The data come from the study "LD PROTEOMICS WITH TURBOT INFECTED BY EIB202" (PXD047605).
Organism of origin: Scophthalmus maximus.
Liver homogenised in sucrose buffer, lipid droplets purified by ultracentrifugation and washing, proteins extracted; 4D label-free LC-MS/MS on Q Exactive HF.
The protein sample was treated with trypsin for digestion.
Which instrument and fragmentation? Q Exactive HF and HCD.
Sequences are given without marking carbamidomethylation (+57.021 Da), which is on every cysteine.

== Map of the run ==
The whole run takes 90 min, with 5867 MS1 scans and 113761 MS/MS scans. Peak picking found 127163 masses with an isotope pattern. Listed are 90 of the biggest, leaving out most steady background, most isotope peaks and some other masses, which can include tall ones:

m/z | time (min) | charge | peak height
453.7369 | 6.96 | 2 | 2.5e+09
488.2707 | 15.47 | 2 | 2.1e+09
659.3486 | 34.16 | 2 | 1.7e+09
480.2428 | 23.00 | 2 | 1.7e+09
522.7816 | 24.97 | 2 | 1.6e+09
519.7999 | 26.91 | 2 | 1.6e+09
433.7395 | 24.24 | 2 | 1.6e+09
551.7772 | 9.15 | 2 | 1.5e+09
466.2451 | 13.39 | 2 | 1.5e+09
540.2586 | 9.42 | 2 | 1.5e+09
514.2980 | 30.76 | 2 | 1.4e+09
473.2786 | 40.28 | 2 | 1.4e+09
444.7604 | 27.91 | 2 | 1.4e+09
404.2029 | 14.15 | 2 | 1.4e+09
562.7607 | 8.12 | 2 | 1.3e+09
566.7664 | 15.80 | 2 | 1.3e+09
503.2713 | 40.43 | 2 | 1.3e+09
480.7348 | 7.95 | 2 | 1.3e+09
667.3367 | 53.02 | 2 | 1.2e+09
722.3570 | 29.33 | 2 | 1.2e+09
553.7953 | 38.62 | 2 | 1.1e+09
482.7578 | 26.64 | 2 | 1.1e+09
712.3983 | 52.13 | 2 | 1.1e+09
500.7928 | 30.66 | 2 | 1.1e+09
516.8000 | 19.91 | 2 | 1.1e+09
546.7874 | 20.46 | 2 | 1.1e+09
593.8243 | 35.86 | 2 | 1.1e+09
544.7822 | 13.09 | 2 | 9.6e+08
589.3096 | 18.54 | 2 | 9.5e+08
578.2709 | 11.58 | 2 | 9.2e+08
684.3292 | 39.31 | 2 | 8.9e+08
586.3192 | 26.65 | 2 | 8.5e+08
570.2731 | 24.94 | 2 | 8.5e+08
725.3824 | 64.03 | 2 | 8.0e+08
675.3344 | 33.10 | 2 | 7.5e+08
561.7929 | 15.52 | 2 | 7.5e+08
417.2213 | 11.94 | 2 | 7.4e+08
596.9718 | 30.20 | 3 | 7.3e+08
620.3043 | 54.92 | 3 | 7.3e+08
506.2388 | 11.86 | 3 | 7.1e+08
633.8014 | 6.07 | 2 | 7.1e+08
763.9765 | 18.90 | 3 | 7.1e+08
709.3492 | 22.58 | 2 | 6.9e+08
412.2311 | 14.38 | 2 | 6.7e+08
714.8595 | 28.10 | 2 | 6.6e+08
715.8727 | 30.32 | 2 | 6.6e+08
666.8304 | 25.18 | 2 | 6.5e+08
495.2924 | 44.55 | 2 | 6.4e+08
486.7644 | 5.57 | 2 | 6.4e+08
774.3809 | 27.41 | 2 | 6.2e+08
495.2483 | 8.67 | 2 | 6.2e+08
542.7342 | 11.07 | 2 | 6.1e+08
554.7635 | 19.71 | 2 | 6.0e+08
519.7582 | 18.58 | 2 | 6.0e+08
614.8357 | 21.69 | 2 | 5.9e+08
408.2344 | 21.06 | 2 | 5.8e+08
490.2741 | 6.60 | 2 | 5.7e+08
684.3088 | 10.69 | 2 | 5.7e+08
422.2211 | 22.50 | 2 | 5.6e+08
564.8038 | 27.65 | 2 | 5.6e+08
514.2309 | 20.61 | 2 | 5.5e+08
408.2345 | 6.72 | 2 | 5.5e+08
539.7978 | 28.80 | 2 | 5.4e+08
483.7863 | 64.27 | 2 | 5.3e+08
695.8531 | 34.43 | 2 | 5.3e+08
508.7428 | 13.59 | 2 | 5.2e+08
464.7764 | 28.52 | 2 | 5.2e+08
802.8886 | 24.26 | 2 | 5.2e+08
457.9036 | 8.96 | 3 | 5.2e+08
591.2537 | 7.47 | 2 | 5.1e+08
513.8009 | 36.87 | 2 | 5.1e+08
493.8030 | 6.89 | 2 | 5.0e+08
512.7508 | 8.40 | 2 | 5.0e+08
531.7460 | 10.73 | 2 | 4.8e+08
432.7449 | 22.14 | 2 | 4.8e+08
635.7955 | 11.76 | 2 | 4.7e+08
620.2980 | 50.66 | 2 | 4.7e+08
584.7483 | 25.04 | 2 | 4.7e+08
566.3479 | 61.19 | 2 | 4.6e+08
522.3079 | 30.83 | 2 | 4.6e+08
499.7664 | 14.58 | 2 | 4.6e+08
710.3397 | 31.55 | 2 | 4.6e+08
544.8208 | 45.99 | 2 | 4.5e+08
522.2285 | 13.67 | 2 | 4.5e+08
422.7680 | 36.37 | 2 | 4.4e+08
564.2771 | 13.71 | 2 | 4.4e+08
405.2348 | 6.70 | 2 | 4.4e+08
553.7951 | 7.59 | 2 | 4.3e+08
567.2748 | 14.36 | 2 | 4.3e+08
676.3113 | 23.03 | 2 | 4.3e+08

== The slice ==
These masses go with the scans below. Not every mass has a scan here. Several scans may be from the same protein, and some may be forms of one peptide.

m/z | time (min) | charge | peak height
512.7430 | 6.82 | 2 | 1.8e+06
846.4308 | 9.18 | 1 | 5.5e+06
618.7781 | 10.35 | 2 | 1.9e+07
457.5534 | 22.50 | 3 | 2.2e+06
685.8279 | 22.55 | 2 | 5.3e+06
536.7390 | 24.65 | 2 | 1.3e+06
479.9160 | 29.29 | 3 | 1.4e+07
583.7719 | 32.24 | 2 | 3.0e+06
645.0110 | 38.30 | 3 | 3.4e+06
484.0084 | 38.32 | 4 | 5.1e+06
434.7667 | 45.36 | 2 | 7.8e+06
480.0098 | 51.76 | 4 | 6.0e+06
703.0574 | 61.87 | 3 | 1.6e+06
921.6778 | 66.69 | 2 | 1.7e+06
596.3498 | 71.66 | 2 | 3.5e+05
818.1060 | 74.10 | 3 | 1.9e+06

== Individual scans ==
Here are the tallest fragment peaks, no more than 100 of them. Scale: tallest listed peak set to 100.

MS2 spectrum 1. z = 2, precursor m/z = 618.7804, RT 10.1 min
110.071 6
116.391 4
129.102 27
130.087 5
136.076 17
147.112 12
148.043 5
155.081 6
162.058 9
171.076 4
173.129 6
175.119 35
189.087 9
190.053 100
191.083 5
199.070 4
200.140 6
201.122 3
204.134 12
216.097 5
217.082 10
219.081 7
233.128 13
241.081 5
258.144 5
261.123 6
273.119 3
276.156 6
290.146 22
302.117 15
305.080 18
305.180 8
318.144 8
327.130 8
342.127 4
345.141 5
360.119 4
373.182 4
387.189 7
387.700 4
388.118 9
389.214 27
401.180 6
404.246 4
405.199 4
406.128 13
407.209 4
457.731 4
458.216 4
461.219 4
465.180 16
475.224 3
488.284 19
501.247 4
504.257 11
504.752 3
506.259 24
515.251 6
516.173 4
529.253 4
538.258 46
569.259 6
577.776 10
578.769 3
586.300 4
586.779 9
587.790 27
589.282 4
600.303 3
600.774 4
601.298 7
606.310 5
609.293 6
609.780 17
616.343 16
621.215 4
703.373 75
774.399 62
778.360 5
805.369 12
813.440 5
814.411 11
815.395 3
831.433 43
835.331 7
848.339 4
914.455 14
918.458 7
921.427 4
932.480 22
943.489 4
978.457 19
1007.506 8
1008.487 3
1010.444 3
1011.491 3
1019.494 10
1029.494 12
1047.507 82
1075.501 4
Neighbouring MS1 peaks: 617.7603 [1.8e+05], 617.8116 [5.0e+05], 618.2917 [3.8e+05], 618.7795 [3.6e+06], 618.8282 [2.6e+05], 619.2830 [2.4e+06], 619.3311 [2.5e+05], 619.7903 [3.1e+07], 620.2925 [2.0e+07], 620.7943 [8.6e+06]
Marked peaks: 175.119: y1; 290.146: y2; 389.214: y3; 488.284: y4; 616.343: y5; 703.373: y6; 831.433: y7; 932.480: y8; 1047.507: y9; 190.053: b1; 305.080: b2; 406.128: b3; 621.215: b5; 848.339: b7; 273.119: y2-NH3; 814.411: y7-NH3; 1029.494: y9-H2O; 515.251: y9-H2O(2+); 241.081: b2-CH4SO; 342.127: b3-CH4SO; 388.118: b3-H2O; 516.173: b4-H2O; 162.058: a1; 586.779: p-CH4SO(2+); 609.780: p-H2O(2+); 189.087: int(DT-CO); 199.070: int(DT-H2O); 216.097: int(QS); 217.082: int(DT); 327.130: int(DTQ-H2O); 345.141: int(DTQ)
First choice: [+42.0106]-M[+15.9949]DTQSQVVDR 99%
From: Aldehyde dehydrogenase (aldh3b1, A0A8D3E7V0)

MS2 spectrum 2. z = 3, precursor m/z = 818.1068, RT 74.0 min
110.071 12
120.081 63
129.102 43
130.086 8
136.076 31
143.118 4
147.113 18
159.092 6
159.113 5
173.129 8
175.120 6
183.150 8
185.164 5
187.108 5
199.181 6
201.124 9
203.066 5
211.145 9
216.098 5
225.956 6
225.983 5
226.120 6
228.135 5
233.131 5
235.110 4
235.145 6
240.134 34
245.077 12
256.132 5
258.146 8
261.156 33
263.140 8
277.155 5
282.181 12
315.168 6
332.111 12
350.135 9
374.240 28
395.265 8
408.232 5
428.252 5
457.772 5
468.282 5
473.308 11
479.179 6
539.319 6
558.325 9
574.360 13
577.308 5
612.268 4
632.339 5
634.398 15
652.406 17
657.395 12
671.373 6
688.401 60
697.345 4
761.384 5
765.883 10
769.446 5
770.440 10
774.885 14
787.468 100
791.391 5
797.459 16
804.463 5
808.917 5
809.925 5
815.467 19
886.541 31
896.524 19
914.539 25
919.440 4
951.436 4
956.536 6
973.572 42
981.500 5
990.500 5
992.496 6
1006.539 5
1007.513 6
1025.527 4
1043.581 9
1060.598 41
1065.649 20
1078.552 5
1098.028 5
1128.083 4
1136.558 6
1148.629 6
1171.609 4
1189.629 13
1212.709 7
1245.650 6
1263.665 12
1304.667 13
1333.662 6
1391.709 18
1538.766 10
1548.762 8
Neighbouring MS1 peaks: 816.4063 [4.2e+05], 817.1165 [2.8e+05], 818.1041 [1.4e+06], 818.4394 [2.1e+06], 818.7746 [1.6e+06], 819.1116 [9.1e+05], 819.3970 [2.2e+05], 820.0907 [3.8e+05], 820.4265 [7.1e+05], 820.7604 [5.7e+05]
Marked peaks: 147.113: y1; 261.156: y2; 374.240: y3; 473.308: y4; 574.360: y5; 688.401: y6; 787.468: y7; 886.541: y8; 973.572: y9; 1060.598: y10; 1189.629: y11; 1304.667: y12; 1391.709: y13; 1538.766: y14; 258.146: b2; 468.282: b4; 539.319: b5; 652.406: b6; 815.467: b7; 408.232: b7(2+); 914.539: b8; 457.772: b8(2+); 1148.629: b10; 1263.665: b11; 632.339: b11(2+); 990.500: b18(2+); 129.102: y1-H2O; 130.086: y1-NH3; 671.373: y6-NH3; 769.446: y7-H2O; 770.440: y7-NH3; 956.536: y9-NH3; 761.384: y14-NH3(2+); 240.134: b2-H2O; 634.398: b6-H2O; 797.459: b7-H2O; 896.524: b8-H2O; 1043.581: b9-H2O; 1245.650: b11-H2O; 1548.762: b14-H2O; 774.885: b14-H2O(2+); 981.500: b18-H2O(2+); 159.113: int(SV-CO); 173.129: int(TV-CO); 183.150: int(PL-CO); 187.108: int(SV); 201.124: int(TV); 203.066: int(SD); 211.145: int(PL); 216.098: int(NT); 228.135: int(LN); 235.110: int(FS); 235.145: int(YV-CO); 245.077: int(DE); 263.140: int(YV); 277.155: int(LY); 282.181: int(PLA); 315.168: int(VNT); 332.111: int(SDE); 350.135: int(FSD); 395.265: int(PLAL); 428.252: int(NTVL); 479.179: int(FSDE); 657.395: int(PLALYV); 120.081: immonium F; 136.076: immonium Y
First choice: EKPLALYVFSDESSVVNTVLNK 99%
From: Aldehyde dehydrogenase (aldh3b1, A0A8D3E7V0)

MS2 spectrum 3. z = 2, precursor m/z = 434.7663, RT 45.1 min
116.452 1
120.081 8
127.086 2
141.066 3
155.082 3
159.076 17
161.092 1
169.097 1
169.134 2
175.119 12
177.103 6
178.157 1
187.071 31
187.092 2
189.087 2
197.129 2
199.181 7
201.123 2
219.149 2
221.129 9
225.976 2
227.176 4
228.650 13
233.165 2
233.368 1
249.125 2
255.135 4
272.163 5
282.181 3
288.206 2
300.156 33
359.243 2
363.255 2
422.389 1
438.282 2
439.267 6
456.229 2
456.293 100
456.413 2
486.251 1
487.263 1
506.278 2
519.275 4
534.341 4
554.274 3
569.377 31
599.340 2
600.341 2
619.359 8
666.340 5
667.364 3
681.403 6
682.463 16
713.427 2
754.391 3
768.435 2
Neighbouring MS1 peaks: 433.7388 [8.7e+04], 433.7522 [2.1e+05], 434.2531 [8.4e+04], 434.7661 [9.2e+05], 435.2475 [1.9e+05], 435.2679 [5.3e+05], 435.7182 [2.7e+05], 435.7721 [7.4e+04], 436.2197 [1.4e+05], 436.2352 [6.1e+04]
Marked peaks: 175.119: y1; 288.206: y2; 359.243: y3; 456.293: y4; 228.650: y4(2+); 569.377: y5; 682.463: y6; 187.071: b2; 300.156: b3; 438.282: y4-H2O; 439.267: y4-NH3; 159.076: a2; 272.163: a3; 169.097: int(PA); 199.181: int(LL-CO); 227.176: int(LL); 282.181: int(LPA)
First choice: DALLPALR 99%
From: Aldehyde dehydrogenase (aldh3b1, A0A8D3E7V0)

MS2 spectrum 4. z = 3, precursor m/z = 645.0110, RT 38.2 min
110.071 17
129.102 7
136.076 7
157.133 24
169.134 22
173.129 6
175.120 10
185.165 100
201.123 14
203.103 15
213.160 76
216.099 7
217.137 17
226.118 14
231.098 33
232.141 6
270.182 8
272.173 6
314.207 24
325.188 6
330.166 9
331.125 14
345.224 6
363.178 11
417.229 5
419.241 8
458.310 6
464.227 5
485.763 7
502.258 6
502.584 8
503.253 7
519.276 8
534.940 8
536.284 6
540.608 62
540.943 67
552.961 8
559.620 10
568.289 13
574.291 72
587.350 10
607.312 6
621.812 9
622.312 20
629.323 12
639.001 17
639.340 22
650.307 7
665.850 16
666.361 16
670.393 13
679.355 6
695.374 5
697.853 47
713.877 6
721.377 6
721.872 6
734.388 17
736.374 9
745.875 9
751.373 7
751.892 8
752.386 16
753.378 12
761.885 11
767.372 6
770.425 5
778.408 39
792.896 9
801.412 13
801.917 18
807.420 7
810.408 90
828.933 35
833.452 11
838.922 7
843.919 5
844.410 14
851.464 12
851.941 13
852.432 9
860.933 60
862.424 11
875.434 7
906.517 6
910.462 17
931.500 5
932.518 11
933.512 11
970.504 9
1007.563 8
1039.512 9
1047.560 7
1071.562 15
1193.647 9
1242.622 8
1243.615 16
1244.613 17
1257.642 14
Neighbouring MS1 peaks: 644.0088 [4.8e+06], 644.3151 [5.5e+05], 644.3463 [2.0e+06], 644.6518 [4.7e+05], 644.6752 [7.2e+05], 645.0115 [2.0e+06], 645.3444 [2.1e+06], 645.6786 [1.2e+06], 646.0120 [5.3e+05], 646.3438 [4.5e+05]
Marked peaks: 175.120: y1; 232.141: y2; 345.224: y3; 458.310: y4; 587.350: y5; 734.388: y6; 833.452: y7; 417.229: y7(2+); 970.504: y8; 485.763: y8(2+); 1071.562: y9; 536.284: y9(2+); 1257.642: y10; 629.323: y10(2+); 697.853: y11(2+); 761.885: y12(2+); 810.408: y13(2+); 540.608: y13(3+); 860.933: y14(2+); 574.291: y14(3+); 910.462: y15(2+); 607.312: y15(3+); 213.160: b2; 314.207: b3; 906.517: y8-CH4SO; 1007.563: y9-CH4SO; 1193.647: y10-CH4SO; 665.850: y11-CH4SO(2+); 753.378: y12-NH3(2+); 778.408: y13-CH4SO(2+); 801.412: y13-H2O(2+); 828.933: y14-CH4SO(2+); 185.165: a2; 639.001: p-H2O(3+); 639.340: p-NH3(3+); 173.129: int(VT-CO); 201.123: int(VT); 226.118: int(PQ); 363.178: int(PQH); 464.227: int(TPQH); 503.253: int(M[+15.9949]ELL); 650.307: int(PQHWT); 110.071: immonium H; 540.943: y13(3+) M+1; 801.917: y13-H2O(2+) M+1
First choice: IVTPQHWTHVM[+15.9949]ELLGR 99%
From: Aldehyde dehydrogenase (aldh3b1, A0A8D3E7V0)

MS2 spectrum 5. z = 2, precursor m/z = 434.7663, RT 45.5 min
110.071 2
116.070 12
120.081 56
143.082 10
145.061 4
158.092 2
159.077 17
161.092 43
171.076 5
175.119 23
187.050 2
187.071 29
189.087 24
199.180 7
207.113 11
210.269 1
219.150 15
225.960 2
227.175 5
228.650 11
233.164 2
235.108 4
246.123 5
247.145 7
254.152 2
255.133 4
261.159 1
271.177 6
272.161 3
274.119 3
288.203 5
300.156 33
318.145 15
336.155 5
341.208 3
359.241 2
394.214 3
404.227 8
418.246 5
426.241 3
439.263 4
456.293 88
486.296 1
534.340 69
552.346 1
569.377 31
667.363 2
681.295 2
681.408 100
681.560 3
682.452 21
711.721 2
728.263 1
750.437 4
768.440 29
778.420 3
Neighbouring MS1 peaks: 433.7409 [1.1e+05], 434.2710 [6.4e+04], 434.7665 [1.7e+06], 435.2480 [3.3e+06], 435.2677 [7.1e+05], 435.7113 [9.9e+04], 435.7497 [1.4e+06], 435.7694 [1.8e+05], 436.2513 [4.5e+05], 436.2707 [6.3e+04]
Same precursor as scan 3 and at about the same time. Shared peaks include that scan's b2, b3, y1, y2, y3, y4, y4(2+) and y5.
Marked peaks: 175.119: y1; 288.203: y2; 359.241: y3; 456.293: y4; 228.650: y4(2+); 569.377: y5; 187.071: b2; 300.156: b3; 158.092: y1-NH3; 271.177: y2-NH3; 439.263: y4-NH3; 552.346: y5-NH3; 159.077: a2; 272.161: a3
First choice: DALLPALR 99%
From: Aldehyde dehydrogenase (aldh3b1, A0A8D3E7V0)
Likely co-fragmented peptide: TSFVFLR, 2+, precursor 435.25. Ions: 189.087: b2; 336.155: b3; 534.340: y4; 681.408: y5; 768.440: y6

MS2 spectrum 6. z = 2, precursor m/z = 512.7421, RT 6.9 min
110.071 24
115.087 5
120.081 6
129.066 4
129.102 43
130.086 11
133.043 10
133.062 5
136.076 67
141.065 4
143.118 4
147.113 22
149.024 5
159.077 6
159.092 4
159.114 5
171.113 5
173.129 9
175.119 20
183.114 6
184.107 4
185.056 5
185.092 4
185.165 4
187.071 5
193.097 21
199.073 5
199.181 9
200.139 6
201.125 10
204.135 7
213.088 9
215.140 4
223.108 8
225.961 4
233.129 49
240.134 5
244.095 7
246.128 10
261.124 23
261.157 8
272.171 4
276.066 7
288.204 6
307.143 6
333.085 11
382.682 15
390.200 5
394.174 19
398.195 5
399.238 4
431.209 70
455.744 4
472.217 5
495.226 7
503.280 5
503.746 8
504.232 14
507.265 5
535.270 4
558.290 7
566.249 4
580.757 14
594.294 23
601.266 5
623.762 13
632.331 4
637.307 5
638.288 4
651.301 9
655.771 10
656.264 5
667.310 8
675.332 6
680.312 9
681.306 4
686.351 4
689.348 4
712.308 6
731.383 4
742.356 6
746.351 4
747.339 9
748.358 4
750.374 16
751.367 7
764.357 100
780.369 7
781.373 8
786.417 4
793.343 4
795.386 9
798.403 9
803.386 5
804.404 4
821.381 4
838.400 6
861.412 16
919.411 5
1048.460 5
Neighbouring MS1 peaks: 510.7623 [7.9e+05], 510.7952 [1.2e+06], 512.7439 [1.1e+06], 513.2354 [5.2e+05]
Marked peaks: 147.113: y1; 261.157: y2; 390.200: y3; 667.310: y5; 764.357: y6; 382.682: y6(2+); 861.412: y7; 431.209: y7(2+); 261.124: b2; 129.102: y1-H2O; 130.086: y1-NH3; 746.351: y6-H2O; 747.339: y6-NH3; 233.129: a2; 244.095: int(NE); 472.217: int(PPYN); 601.266: int(PPYNE); 136.076: immonium Y
First choice: YPPYNENK 98%
From: Aldehyde dehydrogenase (aldh3b1, A0A8D3E7V0)

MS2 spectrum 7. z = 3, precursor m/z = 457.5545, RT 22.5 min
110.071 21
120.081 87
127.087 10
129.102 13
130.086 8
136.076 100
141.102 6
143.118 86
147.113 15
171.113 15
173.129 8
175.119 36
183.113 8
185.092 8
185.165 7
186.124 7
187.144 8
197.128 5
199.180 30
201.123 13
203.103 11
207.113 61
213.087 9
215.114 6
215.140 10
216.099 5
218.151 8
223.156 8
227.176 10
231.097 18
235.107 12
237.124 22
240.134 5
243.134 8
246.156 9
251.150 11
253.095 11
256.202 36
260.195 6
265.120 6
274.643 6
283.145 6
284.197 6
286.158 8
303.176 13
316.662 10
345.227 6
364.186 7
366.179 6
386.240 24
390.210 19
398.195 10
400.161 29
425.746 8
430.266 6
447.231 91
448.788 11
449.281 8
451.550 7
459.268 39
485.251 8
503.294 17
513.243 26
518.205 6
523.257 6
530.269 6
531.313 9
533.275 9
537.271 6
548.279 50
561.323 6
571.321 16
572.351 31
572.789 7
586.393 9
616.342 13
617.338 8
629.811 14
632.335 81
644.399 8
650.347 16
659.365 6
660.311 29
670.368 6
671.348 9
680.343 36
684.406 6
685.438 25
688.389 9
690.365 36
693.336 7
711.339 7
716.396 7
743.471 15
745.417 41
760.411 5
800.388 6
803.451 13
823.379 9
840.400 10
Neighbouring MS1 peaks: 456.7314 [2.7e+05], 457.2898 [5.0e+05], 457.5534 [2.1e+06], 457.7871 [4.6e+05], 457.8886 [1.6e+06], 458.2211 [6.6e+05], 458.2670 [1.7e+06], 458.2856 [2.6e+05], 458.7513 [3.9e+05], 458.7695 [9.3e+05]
Marked peaks: 175.119: y1; 303.176: y2; 390.210: y3; 447.231: y4; 548.279: y5; 274.643: y5(2+); 711.339: y6; 400.161: b3; 513.243: b4; 660.311: b5; 823.379: b6; 215.114: y4-H2O(2+); 530.269: y5-H2O; 693.336: y6-H2O; 840.400: y7-H2O; 235.107: a2; 485.251: a4; 451.550: p-H2O(3+); 366.179: int(DHI); 110.071: immonium H; 120.081: immonium F; 136.076: immonium Y
First choice: FDHIFYTGSQR 99%
From: Aldehyde dehydrogenase (aldh3b1, A0A8D3E7V0)
Likely co-fragmented peptide: AVVITPSVK, 2+, precursor 457.29. Ions: 147.113: y1; 171.113: b2; 430.266: y4; 531.313: y5; 644.399: y6; 743.471: y7

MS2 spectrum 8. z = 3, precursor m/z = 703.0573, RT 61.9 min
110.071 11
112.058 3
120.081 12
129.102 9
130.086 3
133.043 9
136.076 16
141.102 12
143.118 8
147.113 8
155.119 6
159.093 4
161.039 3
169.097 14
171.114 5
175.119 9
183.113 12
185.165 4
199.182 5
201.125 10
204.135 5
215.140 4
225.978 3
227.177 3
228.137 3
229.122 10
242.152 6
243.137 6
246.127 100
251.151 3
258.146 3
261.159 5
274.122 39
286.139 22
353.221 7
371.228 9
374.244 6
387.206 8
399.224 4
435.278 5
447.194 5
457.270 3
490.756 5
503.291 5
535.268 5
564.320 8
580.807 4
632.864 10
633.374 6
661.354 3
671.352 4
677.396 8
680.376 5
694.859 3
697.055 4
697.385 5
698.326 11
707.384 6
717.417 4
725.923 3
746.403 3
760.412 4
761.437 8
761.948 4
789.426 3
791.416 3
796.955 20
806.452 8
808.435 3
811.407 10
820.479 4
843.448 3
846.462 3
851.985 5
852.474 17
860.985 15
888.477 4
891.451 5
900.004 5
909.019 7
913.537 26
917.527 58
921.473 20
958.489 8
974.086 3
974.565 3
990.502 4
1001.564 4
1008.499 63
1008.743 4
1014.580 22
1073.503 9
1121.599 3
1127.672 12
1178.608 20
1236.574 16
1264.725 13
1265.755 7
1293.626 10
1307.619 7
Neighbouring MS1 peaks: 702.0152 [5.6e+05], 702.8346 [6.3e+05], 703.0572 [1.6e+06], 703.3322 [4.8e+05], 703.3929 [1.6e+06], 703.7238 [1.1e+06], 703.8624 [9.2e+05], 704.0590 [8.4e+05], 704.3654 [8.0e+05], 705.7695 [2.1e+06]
Marked peaks: 147.113: y1; 204.135: y2; 261.159: y3; 374.244: y4; 503.291: y5; 717.417: y7; 913.537: y9; 457.270: y9(2+); 1014.580: y10; 1127.672: y11; 1264.725: y12; 632.864: y12(2+); 725.923: y14(2+); 761.437: y15(2+); 796.955: y16(2+); 860.985: y17(2+); 917.527: y18(2+); 274.122: b2; 387.206: b3; 843.448: b8; 490.756: b9(2+); 746.403: b14(2+); 129.102: y1-H2O; 130.086: y1-NH3; 243.137: y5-H2O(2+); 851.985: y17-H2O(2+); 852.474: y17-NH3(2+); 909.019: y18-NH3(2+); 133.043: a1; 246.127: a2; 697.055: p-H2O(3+); 697.385: p-NH3(3+); 143.118: int(LG-CO); 171.114: int(LG); 183.113: int(VT-H2O); 199.182: int(IL-CO); 201.125: int(VT); 215.140: int(LT); 227.177: int(IL); 228.137: int(LGG); 242.152: int(LQ); 251.151: int(HL); 258.146: int(ASV); 110.071: immonium H
First choice: CILQAASVHLTPVTLELGGK 99%
From: Aldehyde dehydrogenase (aldh3b1, A0A8D3E7V0)
Likely co-fragmented peptide: LDGLSDEIEFLR, 2+, precursor 703.86. Ions: 175.119: y1; 286.139: b3; 399.224: b4; 677.396: y5; 921.473: y7; 1008.499: y8; 1178.608: y10

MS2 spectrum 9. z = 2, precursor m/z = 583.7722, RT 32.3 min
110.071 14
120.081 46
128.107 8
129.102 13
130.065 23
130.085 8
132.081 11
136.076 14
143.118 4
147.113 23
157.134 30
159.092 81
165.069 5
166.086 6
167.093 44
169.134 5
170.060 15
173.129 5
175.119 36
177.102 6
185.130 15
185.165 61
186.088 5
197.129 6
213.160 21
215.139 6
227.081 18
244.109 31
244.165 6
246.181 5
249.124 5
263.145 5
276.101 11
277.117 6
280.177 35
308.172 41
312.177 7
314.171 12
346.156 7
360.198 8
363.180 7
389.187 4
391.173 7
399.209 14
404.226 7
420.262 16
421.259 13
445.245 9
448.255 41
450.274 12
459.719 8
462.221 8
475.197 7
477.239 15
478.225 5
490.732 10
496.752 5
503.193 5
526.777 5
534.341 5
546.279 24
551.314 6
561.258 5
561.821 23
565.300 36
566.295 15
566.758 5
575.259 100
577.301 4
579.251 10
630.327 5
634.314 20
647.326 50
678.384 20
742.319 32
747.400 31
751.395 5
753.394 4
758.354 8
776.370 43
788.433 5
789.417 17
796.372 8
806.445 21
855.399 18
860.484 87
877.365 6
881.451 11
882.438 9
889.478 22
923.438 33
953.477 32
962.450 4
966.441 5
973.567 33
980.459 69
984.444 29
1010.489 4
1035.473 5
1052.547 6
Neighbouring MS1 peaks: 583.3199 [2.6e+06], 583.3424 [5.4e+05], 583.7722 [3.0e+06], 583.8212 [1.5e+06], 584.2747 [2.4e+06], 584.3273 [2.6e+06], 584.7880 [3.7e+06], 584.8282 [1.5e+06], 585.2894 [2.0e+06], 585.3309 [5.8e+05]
Marked peaks: 175.119: y1; 312.177: y2; 399.209: y3; 546.279: y4; 647.326: y5; 776.370: y6; 923.438: y7; 462.221: y7(2+); 980.459: y8; 490.732: y8(2+); 244.109: b2; 391.173: b3; 758.354: y6-H2O; 962.450: y8-H2O; 363.180: a3; 575.259: p-NH3(2+); 110.071: immonium H; 120.081: immonium F; 159.092: immonium W
First choice: WGFETFSHR 99%
From: Aldehyde dehydrogenase (aldh3b1, A0A8D3E7V0)

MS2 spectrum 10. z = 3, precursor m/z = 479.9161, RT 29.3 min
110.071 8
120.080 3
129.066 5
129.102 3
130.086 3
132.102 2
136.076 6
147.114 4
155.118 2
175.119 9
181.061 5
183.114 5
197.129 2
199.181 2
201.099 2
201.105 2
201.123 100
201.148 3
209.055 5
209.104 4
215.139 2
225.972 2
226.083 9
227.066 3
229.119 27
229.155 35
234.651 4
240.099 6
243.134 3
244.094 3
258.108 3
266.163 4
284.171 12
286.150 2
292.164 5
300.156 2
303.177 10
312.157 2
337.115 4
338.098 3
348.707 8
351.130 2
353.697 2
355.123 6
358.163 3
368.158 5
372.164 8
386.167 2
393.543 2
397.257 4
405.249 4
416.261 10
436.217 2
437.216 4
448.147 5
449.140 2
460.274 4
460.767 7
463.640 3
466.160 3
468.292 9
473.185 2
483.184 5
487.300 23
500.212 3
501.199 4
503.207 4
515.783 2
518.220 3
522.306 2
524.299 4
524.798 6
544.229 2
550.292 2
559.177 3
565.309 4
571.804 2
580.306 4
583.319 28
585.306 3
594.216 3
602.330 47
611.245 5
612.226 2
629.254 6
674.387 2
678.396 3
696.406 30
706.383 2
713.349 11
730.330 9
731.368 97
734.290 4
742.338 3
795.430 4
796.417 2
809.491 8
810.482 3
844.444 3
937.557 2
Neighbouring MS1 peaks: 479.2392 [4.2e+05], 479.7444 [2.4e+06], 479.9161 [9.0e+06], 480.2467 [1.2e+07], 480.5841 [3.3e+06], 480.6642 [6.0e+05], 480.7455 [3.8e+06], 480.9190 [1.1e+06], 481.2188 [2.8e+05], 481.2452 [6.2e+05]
Marked peaks: 147.114: y1; 284.171: y2; 397.257: y3; 468.292: y4; 234.651: y4(2+); 583.319: y5; 292.164: y5(2+); 696.406: y6; 348.707: y6(2+); 809.491: y7; 405.249: y7(2+); 937.557: y8; 244.094: b2; 501.199: b4; 629.254: b5; 742.338: b6; 129.102: y1-H2O; 130.086: y1-NH3; 266.163: y2-H2O; 565.309: y5-H2O; 678.396: y6-H2O; 460.274: y8-H2O(2+); 460.767: y8-NH3(2+); 524.299: y9-H2O(2+); 524.798: y9-NH3(2+); 226.083: b2-H2O; 227.066: b2-NH3; 355.123: b3-H2O; 483.184: b4-H2O; 611.245: b5-H2O; 612.226: b5-NH3; 300.156: int(LDA); 368.158: int(EQQ-H2O); 386.167: int(EQQ); 437.216: int(DALH); 500.212: int(NEQQ); 110.071: immonium H
First choice: ENEQQILDALHK 99%
From: Aldehyde dehydrogenase (aldh3b1, A0A8D3E7V0)
Likely co-fragmented peptide: DLEDALQR, 2+, precursor 480.24. Ions: 175.119: y1; 229.119: b2; 303.177: y2; 358.163: b3; 416.261: y3; 487.300: y4; 544.229: b5; 602.330: y5; 731.368: y6

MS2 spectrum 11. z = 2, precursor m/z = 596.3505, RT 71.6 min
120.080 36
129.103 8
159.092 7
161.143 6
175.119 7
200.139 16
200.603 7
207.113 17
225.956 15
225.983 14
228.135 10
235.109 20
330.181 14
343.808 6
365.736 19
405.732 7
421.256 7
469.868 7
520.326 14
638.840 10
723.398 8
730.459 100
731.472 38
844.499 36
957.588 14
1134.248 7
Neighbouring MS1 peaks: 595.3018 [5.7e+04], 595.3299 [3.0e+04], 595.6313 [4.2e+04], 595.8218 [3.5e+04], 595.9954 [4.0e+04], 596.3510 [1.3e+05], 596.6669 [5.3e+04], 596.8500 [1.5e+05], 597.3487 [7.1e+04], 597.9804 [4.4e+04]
Marked peaks: 175.119: y1; 421.256: y3; 520.326: y4; 730.459: y6; 365.736: y6(2+); 844.499: y7; 957.588: y8; 235.109: b2; 330.181: b3-H2O; 207.113: a2; 200.139: int(LN-CO); 228.135: int(LN); 120.080: immonium F
First choice: FSLNPIVVFR 99%
From: Wolframin (wfs1b, A0A8D3BAL1)

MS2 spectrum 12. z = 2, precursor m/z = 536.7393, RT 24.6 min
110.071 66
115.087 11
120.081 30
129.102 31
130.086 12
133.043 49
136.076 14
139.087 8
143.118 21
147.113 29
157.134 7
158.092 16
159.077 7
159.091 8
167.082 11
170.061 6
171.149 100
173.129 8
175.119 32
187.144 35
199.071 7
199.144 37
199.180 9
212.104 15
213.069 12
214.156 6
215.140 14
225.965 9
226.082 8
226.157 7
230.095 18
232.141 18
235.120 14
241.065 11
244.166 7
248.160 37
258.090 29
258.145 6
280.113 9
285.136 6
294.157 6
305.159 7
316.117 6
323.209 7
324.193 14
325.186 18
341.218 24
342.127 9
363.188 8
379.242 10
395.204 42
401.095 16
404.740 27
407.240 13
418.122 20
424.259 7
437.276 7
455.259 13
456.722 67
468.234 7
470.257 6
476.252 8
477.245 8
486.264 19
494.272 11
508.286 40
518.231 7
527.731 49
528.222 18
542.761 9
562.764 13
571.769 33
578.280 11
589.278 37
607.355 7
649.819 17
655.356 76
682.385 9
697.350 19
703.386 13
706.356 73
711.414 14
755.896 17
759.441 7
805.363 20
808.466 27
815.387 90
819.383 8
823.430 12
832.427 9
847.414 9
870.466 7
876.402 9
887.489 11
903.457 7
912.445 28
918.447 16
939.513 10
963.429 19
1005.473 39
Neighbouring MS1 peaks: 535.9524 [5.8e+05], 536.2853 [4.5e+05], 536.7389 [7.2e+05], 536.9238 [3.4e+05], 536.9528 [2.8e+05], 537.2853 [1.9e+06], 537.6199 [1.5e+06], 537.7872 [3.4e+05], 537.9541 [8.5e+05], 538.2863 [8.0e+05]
Marked peaks: 175.119: y1; 232.141: y2; 395.204: y3; 508.286: y4; 655.356: y5; 815.387: y6; 912.445: y7; 456.722: y7(2+); 258.090: b2; 418.122: b3; 158.092: y1-NH3; 133.043: a1; 230.095: a2; 527.731: p-H2O(2+); 528.222: p-NH3(2+); 120.081: immonium F; 136.076: immonium Y
First choice: CPCFIYGR 99%
From: Aldehyde dehydrogenase (aldh3b1, A0A8D3E7V0)
Likely co-fragmented peptide: VVLGVHSLSEPEDTK, 3+, precursor 537.29. Ions: 147.113: y1; 199.144: b2; 248.160: y2; 363.188: y3; 589.278: y5; 805.363: y7; 918.447: y8; 1005.473: y9

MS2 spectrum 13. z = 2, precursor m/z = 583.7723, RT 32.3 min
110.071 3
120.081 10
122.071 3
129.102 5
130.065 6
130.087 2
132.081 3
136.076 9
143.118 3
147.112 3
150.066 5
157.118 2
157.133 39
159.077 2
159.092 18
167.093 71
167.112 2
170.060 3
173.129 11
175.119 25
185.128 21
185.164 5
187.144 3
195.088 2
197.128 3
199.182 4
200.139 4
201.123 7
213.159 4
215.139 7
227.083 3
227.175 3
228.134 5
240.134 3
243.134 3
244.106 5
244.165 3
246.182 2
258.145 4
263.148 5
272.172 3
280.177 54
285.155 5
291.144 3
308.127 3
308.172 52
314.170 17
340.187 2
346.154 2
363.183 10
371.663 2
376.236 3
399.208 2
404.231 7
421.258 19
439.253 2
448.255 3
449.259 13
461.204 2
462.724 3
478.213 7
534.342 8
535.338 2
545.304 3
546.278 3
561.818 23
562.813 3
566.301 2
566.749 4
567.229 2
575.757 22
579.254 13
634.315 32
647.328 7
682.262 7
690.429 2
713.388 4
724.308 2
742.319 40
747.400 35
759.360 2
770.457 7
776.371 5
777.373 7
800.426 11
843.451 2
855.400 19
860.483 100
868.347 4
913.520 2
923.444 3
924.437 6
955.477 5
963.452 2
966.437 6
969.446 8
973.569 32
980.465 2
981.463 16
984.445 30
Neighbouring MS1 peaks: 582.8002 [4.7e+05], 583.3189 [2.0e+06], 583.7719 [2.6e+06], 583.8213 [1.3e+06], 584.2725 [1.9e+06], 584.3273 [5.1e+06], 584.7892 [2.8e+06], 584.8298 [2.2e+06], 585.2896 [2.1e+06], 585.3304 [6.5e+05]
Same precursor as scan 9 and at about the same time. Recurring here: that scan's b2, y1, y3, y4, y5, y6, y7 and y8.
Marked peaks: 175.119: y1; 399.208: y3; 546.278: y4; 647.328: y5; 776.371: y6; 923.444: y7; 980.465: y8; 244.106: b2; 363.183: a3; 110.071: immonium H; 120.081: immonium F; 159.092: immonium W
First choice: WGFETFSHR 90%
From: Aldehyde dehydrogenase (aldh3b1, A0A8D3E7V0)

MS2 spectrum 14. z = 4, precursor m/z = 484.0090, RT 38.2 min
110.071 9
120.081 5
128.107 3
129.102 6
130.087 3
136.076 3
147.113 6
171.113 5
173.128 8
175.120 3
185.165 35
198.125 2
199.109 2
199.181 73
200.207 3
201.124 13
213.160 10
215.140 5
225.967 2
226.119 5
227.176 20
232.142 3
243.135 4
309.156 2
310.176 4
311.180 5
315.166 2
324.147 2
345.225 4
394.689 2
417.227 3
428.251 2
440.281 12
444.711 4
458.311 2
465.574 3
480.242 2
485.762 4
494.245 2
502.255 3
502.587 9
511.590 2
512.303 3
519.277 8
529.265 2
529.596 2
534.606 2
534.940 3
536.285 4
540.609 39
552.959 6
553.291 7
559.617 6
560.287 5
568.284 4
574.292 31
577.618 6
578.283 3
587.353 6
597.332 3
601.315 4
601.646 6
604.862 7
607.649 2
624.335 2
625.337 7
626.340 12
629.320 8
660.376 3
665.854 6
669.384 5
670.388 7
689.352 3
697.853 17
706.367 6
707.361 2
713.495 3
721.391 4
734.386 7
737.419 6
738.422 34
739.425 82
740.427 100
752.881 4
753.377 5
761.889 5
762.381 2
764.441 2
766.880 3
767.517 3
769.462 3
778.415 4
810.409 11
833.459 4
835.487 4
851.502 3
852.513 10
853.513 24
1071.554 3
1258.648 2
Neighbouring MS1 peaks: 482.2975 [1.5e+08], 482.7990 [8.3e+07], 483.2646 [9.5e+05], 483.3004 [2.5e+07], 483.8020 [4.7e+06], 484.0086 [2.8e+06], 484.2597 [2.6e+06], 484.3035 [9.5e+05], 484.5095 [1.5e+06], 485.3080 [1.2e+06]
The same neutral mass as scan 4, at another charge and at about the same time. Recurring here: that scan's y9, y9(2+), y10(2+), y11(2+), y12(2+), y13(2+), y13(3+) and y14(3+).
Marked peaks: 175.120: y1; 232.142: y2; 345.225: y3; 458.311: y4; 587.353: y5; 734.386: y6; 833.459: y7; 417.227: y7(2+); 485.762: y8(2+); 1071.554: y9; 536.285: y9(2+); 629.320: y10(2+); 697.853: y11(2+); 465.574: y11(3+); 761.889: y12(2+); 810.409: y13(2+); 540.609: y13(3+); 574.292: y14(3+); 213.160: b2; 670.388: y6-CH4SO; 769.462: y7-CH4SO; 665.854: y11-CH4SO(2+); 689.352: y11-NH3(2+); 752.881: y12-H2O(2+); 753.377: y12-NH3(2+); 778.415: y13-CH4SO(2+); 185.165: a2; 110.071: immonium H
First choice: IVTPQHWTHVM[+15.9949]ELLGR 99%
From: Aldehyde dehydrogenase (aldh3b1, A0A8D3E7V0)

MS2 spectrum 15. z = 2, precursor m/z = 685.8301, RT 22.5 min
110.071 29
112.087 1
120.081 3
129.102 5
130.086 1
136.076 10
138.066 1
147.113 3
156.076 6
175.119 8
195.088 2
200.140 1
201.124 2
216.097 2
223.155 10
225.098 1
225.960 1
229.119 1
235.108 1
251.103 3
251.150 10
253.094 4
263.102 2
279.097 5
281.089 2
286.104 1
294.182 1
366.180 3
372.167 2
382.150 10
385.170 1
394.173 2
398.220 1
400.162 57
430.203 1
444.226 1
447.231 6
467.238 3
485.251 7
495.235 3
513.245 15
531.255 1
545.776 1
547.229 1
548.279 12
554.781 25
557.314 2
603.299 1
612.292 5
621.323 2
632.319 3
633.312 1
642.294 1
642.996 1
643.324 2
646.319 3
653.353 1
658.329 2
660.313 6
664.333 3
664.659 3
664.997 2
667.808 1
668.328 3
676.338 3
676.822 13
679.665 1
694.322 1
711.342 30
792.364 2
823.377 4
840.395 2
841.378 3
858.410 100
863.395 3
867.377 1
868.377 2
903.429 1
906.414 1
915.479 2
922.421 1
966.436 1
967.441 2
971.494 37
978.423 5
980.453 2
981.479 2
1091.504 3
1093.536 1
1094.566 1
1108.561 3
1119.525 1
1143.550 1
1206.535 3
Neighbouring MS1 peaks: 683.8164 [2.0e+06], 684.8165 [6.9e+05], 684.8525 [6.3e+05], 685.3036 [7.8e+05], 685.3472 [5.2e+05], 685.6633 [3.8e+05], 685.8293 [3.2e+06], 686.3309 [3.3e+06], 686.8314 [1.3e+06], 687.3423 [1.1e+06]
The same neutral mass as scan 7, at another charge and at about the same time. Recurring here: that scan's b3, b4, b5, b6, y1, y4, y5 and y6.
Marked peaks: 175.119: y1; 447.231: y4; 548.279: y5; 711.342: y6; 858.410: y7; 971.494: y8; 1108.561: y9; 554.781: y9(2+); 612.292: y10(2+); 263.102: b2; 400.162: b3; 513.245: b4; 660.313: b5; 823.377: b6; 430.203: y4-NH3; 531.255: y5-NH3; 694.322: y6-NH3; 840.395: y7-H2O; 841.378: y7-NH3; 545.776: y9-H2O(2+); 382.150: b3-H2O; 495.235: b4-H2O; 906.414: b7-H2O; 235.108: a2; 372.167: a3; 485.251: a4; 632.319: a5; 676.822: p-H2O(2+); 216.097: int(SQ); 223.155: int(HI-CO); 225.098: int(DH-CO); 251.150: int(HI); 253.094: int(DH); 366.180: int(DHI); 398.220: int(HIF); 110.071: immonium H; 112.087: immonium R-NH3; 120.081: immonium F; 136.076: immonium Y
First choice: FDHIFYTGSQR 99%
From: Aldehyde dehydrogenase (aldh3b1, A0A8D3E7V0)

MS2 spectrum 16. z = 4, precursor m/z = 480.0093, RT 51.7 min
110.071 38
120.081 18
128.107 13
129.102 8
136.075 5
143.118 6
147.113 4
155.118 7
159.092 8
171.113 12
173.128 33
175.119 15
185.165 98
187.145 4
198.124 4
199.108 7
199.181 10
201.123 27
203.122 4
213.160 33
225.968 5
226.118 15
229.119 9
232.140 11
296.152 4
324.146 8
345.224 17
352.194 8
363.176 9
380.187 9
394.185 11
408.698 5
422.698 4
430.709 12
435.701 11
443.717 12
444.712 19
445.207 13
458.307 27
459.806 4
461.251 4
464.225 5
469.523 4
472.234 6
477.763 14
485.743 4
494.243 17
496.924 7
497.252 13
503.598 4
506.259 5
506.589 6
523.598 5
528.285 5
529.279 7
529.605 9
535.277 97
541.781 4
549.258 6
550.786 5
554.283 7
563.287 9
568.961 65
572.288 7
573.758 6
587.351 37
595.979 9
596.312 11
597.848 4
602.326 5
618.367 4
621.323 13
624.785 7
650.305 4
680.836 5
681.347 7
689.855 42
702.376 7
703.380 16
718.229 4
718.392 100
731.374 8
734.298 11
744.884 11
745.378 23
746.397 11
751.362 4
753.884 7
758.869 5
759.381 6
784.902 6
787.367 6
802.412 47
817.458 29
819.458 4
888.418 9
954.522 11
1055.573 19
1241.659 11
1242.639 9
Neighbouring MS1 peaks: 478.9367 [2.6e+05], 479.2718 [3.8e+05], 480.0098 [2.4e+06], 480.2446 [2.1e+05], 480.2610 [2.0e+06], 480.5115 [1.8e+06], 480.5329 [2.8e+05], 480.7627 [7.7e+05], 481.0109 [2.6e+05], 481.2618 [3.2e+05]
Against scan 14, this peptide measures about 16.00 Da lighter. Recurring here: that scan's b2, y1, y2, y3, y4 and y5. Shifted by that mass, divided by the ion's charge: that scan's y6 to 718.392, y7 to 817.458, y8(2+) to 477.763, y9 to 1055.573, y9(2+) to 528.285.
Marked peaks: 175.119: y1; 232.140: y2; 345.224: y3; 458.307: y4; 587.351: y5; 718.392: y6; 817.458: y7; 954.522: y8; 477.763: y8(2+); 1055.573: y9; 528.285: y9(2+); 1241.659: y10; 621.323: y10(2+); 689.855: y11(2+); 753.884: y12(2+); 802.412: y13(2+); 535.277: y13(3+); 568.961: y14(3+); 213.160: b2; 550.786: b9(2+); 681.347: y11-NH3(2+); 744.884: y12-H2O(2+); 745.378: y12-NH3(2+); 541.781: b9-H2O(2+); 185.165: a2; 143.118: int(LG-CO); 171.113: int(LG); 173.128: int(VT-CO); 198.124: int(PQ-CO); 199.108: int(TP); 201.123: int(VT); 226.118: int(PQ); 296.152: int(HW-CO); 324.146: int(HW); 363.176: int(PQH); 464.225: int(TPQH); 549.258: int(PQHW); 650.305: int(PQHWT); 787.367: int(PQHWTH); 110.071: immonium H; 159.092: immonium W
First choice: IVTPQHWTHVMELLGR 99%
From: Aldehyde dehydrogenase (aldh3b1, A0A8D3E7V0)

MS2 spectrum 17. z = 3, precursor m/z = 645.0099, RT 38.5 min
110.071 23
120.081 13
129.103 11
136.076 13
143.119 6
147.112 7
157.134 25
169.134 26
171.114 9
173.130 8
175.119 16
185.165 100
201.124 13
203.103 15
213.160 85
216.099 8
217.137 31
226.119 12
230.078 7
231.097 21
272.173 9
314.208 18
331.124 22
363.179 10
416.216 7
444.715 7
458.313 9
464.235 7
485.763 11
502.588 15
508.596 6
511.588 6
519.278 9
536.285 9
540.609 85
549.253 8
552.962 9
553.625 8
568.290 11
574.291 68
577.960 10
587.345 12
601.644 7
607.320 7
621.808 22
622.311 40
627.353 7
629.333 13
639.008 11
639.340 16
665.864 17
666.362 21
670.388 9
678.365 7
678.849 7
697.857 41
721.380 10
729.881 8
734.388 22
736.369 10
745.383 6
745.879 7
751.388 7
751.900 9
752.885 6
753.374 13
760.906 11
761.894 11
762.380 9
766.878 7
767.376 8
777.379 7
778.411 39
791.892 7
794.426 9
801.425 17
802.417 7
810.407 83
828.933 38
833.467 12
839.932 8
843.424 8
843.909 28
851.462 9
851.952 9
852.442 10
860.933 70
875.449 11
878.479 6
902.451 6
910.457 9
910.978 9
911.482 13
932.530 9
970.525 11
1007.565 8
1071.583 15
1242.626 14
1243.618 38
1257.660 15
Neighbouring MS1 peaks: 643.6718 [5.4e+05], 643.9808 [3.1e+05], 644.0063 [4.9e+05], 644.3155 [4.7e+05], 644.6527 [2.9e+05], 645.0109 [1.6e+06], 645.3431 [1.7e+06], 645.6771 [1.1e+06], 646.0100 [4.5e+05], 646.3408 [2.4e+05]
Same neutral mass as scan 14, in a different charge state and at about the same time. Recurring here: scan 14's y8(2+), y9(2+), y10(2+), y11(2+), y12(2+), y13(2+), y13(3+) and y14(3+).
Marked peaks: 175.119: y1; 458.313: y4; 587.345: y5; 734.388: y6; 833.467: y7; 970.525: y8; 485.763: y8(2+); 1071.583: y9; 536.285: y9(2+); 1257.660: y10; 629.333: y10(2+); 697.857: y11(2+); 761.894: y12(2+); 810.407: y13(2+); 540.609: y13(3+); 860.933: y14(2+); 574.291: y14(3+); 910.457: y15(2+); 607.320: y15(3+); 213.160: b2; 314.208: b3; 670.388: y6-CH4SO; 1007.565: y9-CH4SO; 752.885: y12-H2O(2+); 753.374: y12-NH3(2+); 778.411: y13-CH4SO(2+); 828.933: y14-CH4SO(2+); 185.165: a2; 639.008: p-H2O(3+); 639.340: p-NH3(3+); 363.179: int(PQH); 110.071: immonium H
First choice: IVTPQHWTHVM[+15.9949]ELLGR 99%
From: Aldehyde dehydrogenase (aldh3b1, A0A8D3E7V0)

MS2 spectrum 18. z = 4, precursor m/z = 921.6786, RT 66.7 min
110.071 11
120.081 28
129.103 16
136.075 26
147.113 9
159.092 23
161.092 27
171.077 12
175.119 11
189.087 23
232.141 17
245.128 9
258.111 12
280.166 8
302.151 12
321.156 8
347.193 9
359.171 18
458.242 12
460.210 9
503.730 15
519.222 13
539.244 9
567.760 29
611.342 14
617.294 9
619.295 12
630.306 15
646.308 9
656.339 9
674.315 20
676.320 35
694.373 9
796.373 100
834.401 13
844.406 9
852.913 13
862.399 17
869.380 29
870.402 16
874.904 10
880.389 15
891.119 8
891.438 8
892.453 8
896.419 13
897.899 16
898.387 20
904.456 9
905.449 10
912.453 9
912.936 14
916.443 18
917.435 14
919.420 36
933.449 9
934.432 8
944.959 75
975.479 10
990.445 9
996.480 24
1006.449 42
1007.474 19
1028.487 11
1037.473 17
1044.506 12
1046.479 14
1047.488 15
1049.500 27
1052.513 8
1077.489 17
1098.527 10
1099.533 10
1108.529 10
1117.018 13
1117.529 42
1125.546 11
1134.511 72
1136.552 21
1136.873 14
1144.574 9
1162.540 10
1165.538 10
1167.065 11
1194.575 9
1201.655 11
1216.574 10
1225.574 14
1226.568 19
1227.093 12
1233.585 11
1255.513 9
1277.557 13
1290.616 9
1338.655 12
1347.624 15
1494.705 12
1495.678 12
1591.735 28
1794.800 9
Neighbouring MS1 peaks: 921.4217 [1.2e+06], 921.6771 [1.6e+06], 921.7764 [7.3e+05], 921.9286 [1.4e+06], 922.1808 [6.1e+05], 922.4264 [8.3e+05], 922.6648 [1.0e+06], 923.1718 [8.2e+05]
Marked peaks: 175.119: y1; 232.141: y2; 619.295: y5; 676.320: y6; 862.399: y7; 919.420: y8; 460.210: y8(2+); 1006.449: y9; 503.730: y9(2+); 1077.489: y10; 539.244: y10(2+); 1134.511: y11; 567.760: y11(2+); 1233.585: y12; 617.294: y12(2+); 1290.616: y13; 1347.624: y14; 674.315: y14(2+); 1494.705: y15; 1591.735: y16; 796.373: y16(2+); 852.913: y17(2+); 896.419: y18(2+); 944.959: y19(2+); 630.306: y19(3+); 1125.546: y22(2+); 1049.500: y30(3+); 1098.527: y31(3+); 1117.529: y32(3+); 1165.538: y34(3+); 189.087: b2; 1794.800: b17; 897.899: b17(2+); 1046.479: b20(2+); 1225.574: b24(2+); 844.406: y17-NH3(2+); 1117.018: y22-NH3(2+); 171.077: b2-H2O; 258.111: b3-H2O; 519.222: b6-H2O; 1037.473: b20-H2O(2+); 1216.574: b24-H2O(2+); 1495.678: b30-NH3(2+); 161.092: a2; 245.128: int(PF); 302.151: int(PFG); 359.171: int(PFGG); 458.242: int(PFGGV); 110.071: immonium H; 120.081: immonium F; 136.075: immonium Y; 159.092: immonium W
First choice: TSSGGFCSNDGILHM[+15.9949]TLPSLPFGGVGASGWGSYHGR isolated at M+1 98%
From: Aldehyde dehydrogenase (aldh3b1, A0A8D3E7V0)

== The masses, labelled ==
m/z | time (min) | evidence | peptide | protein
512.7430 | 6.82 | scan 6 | YPPYNENK | aldh3b1
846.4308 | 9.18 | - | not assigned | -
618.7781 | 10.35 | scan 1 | [+42.0106]-M[+15.9949]DTQSQVVDR | aldh3b1
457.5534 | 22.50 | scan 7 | FDHIFYTGSQR | aldh3b1
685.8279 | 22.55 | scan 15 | FDHIFYTGSQR | aldh3b1
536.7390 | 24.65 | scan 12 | CPCFIYGR | aldh3b1
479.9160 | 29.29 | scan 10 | ENEQQILDALHK | aldh3b1
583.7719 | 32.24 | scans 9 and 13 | WGFETFSHR | aldh3b1
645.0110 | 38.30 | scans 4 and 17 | IVTPQHWTHVM[+15.9949]ELLGR | aldh3b1
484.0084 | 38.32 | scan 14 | IVTPQHWTHVM[+15.9949]ELLGR | aldh3b1
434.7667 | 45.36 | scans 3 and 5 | DALLPALR | aldh3b1
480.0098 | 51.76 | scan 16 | IVTPQHWTHVMELLGR | aldh3b1
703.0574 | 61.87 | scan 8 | CILQAASVHLTPVTLELGGK | aldh3b1
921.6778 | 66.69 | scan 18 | TSSGGFCSNDGILHM[+15.9949]TLPSLPFGGVGASGWGSYHGR isolated at M+1 | aldh3b1
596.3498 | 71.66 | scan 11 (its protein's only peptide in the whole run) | FSLNPIVVFR | wfs1b (rests on one peptide)
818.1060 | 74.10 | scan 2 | EKPLALYVFSDESSVVNTVLNK | aldh3b1

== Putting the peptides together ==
- Scans 1, 2, 3, 4, 5, 6, 7, 8, 9, 10, 12, 13, 14, 15, 16, 17 and 18: 11 peptides of Aldehyde dehydrogenase (aldh3b1, A0A8D3E7V0). These scans cover residues 24-33, 62-73, 204-214, 218-245, 281-288, 308-323, 384-450 and 468-475 of its 492 residues.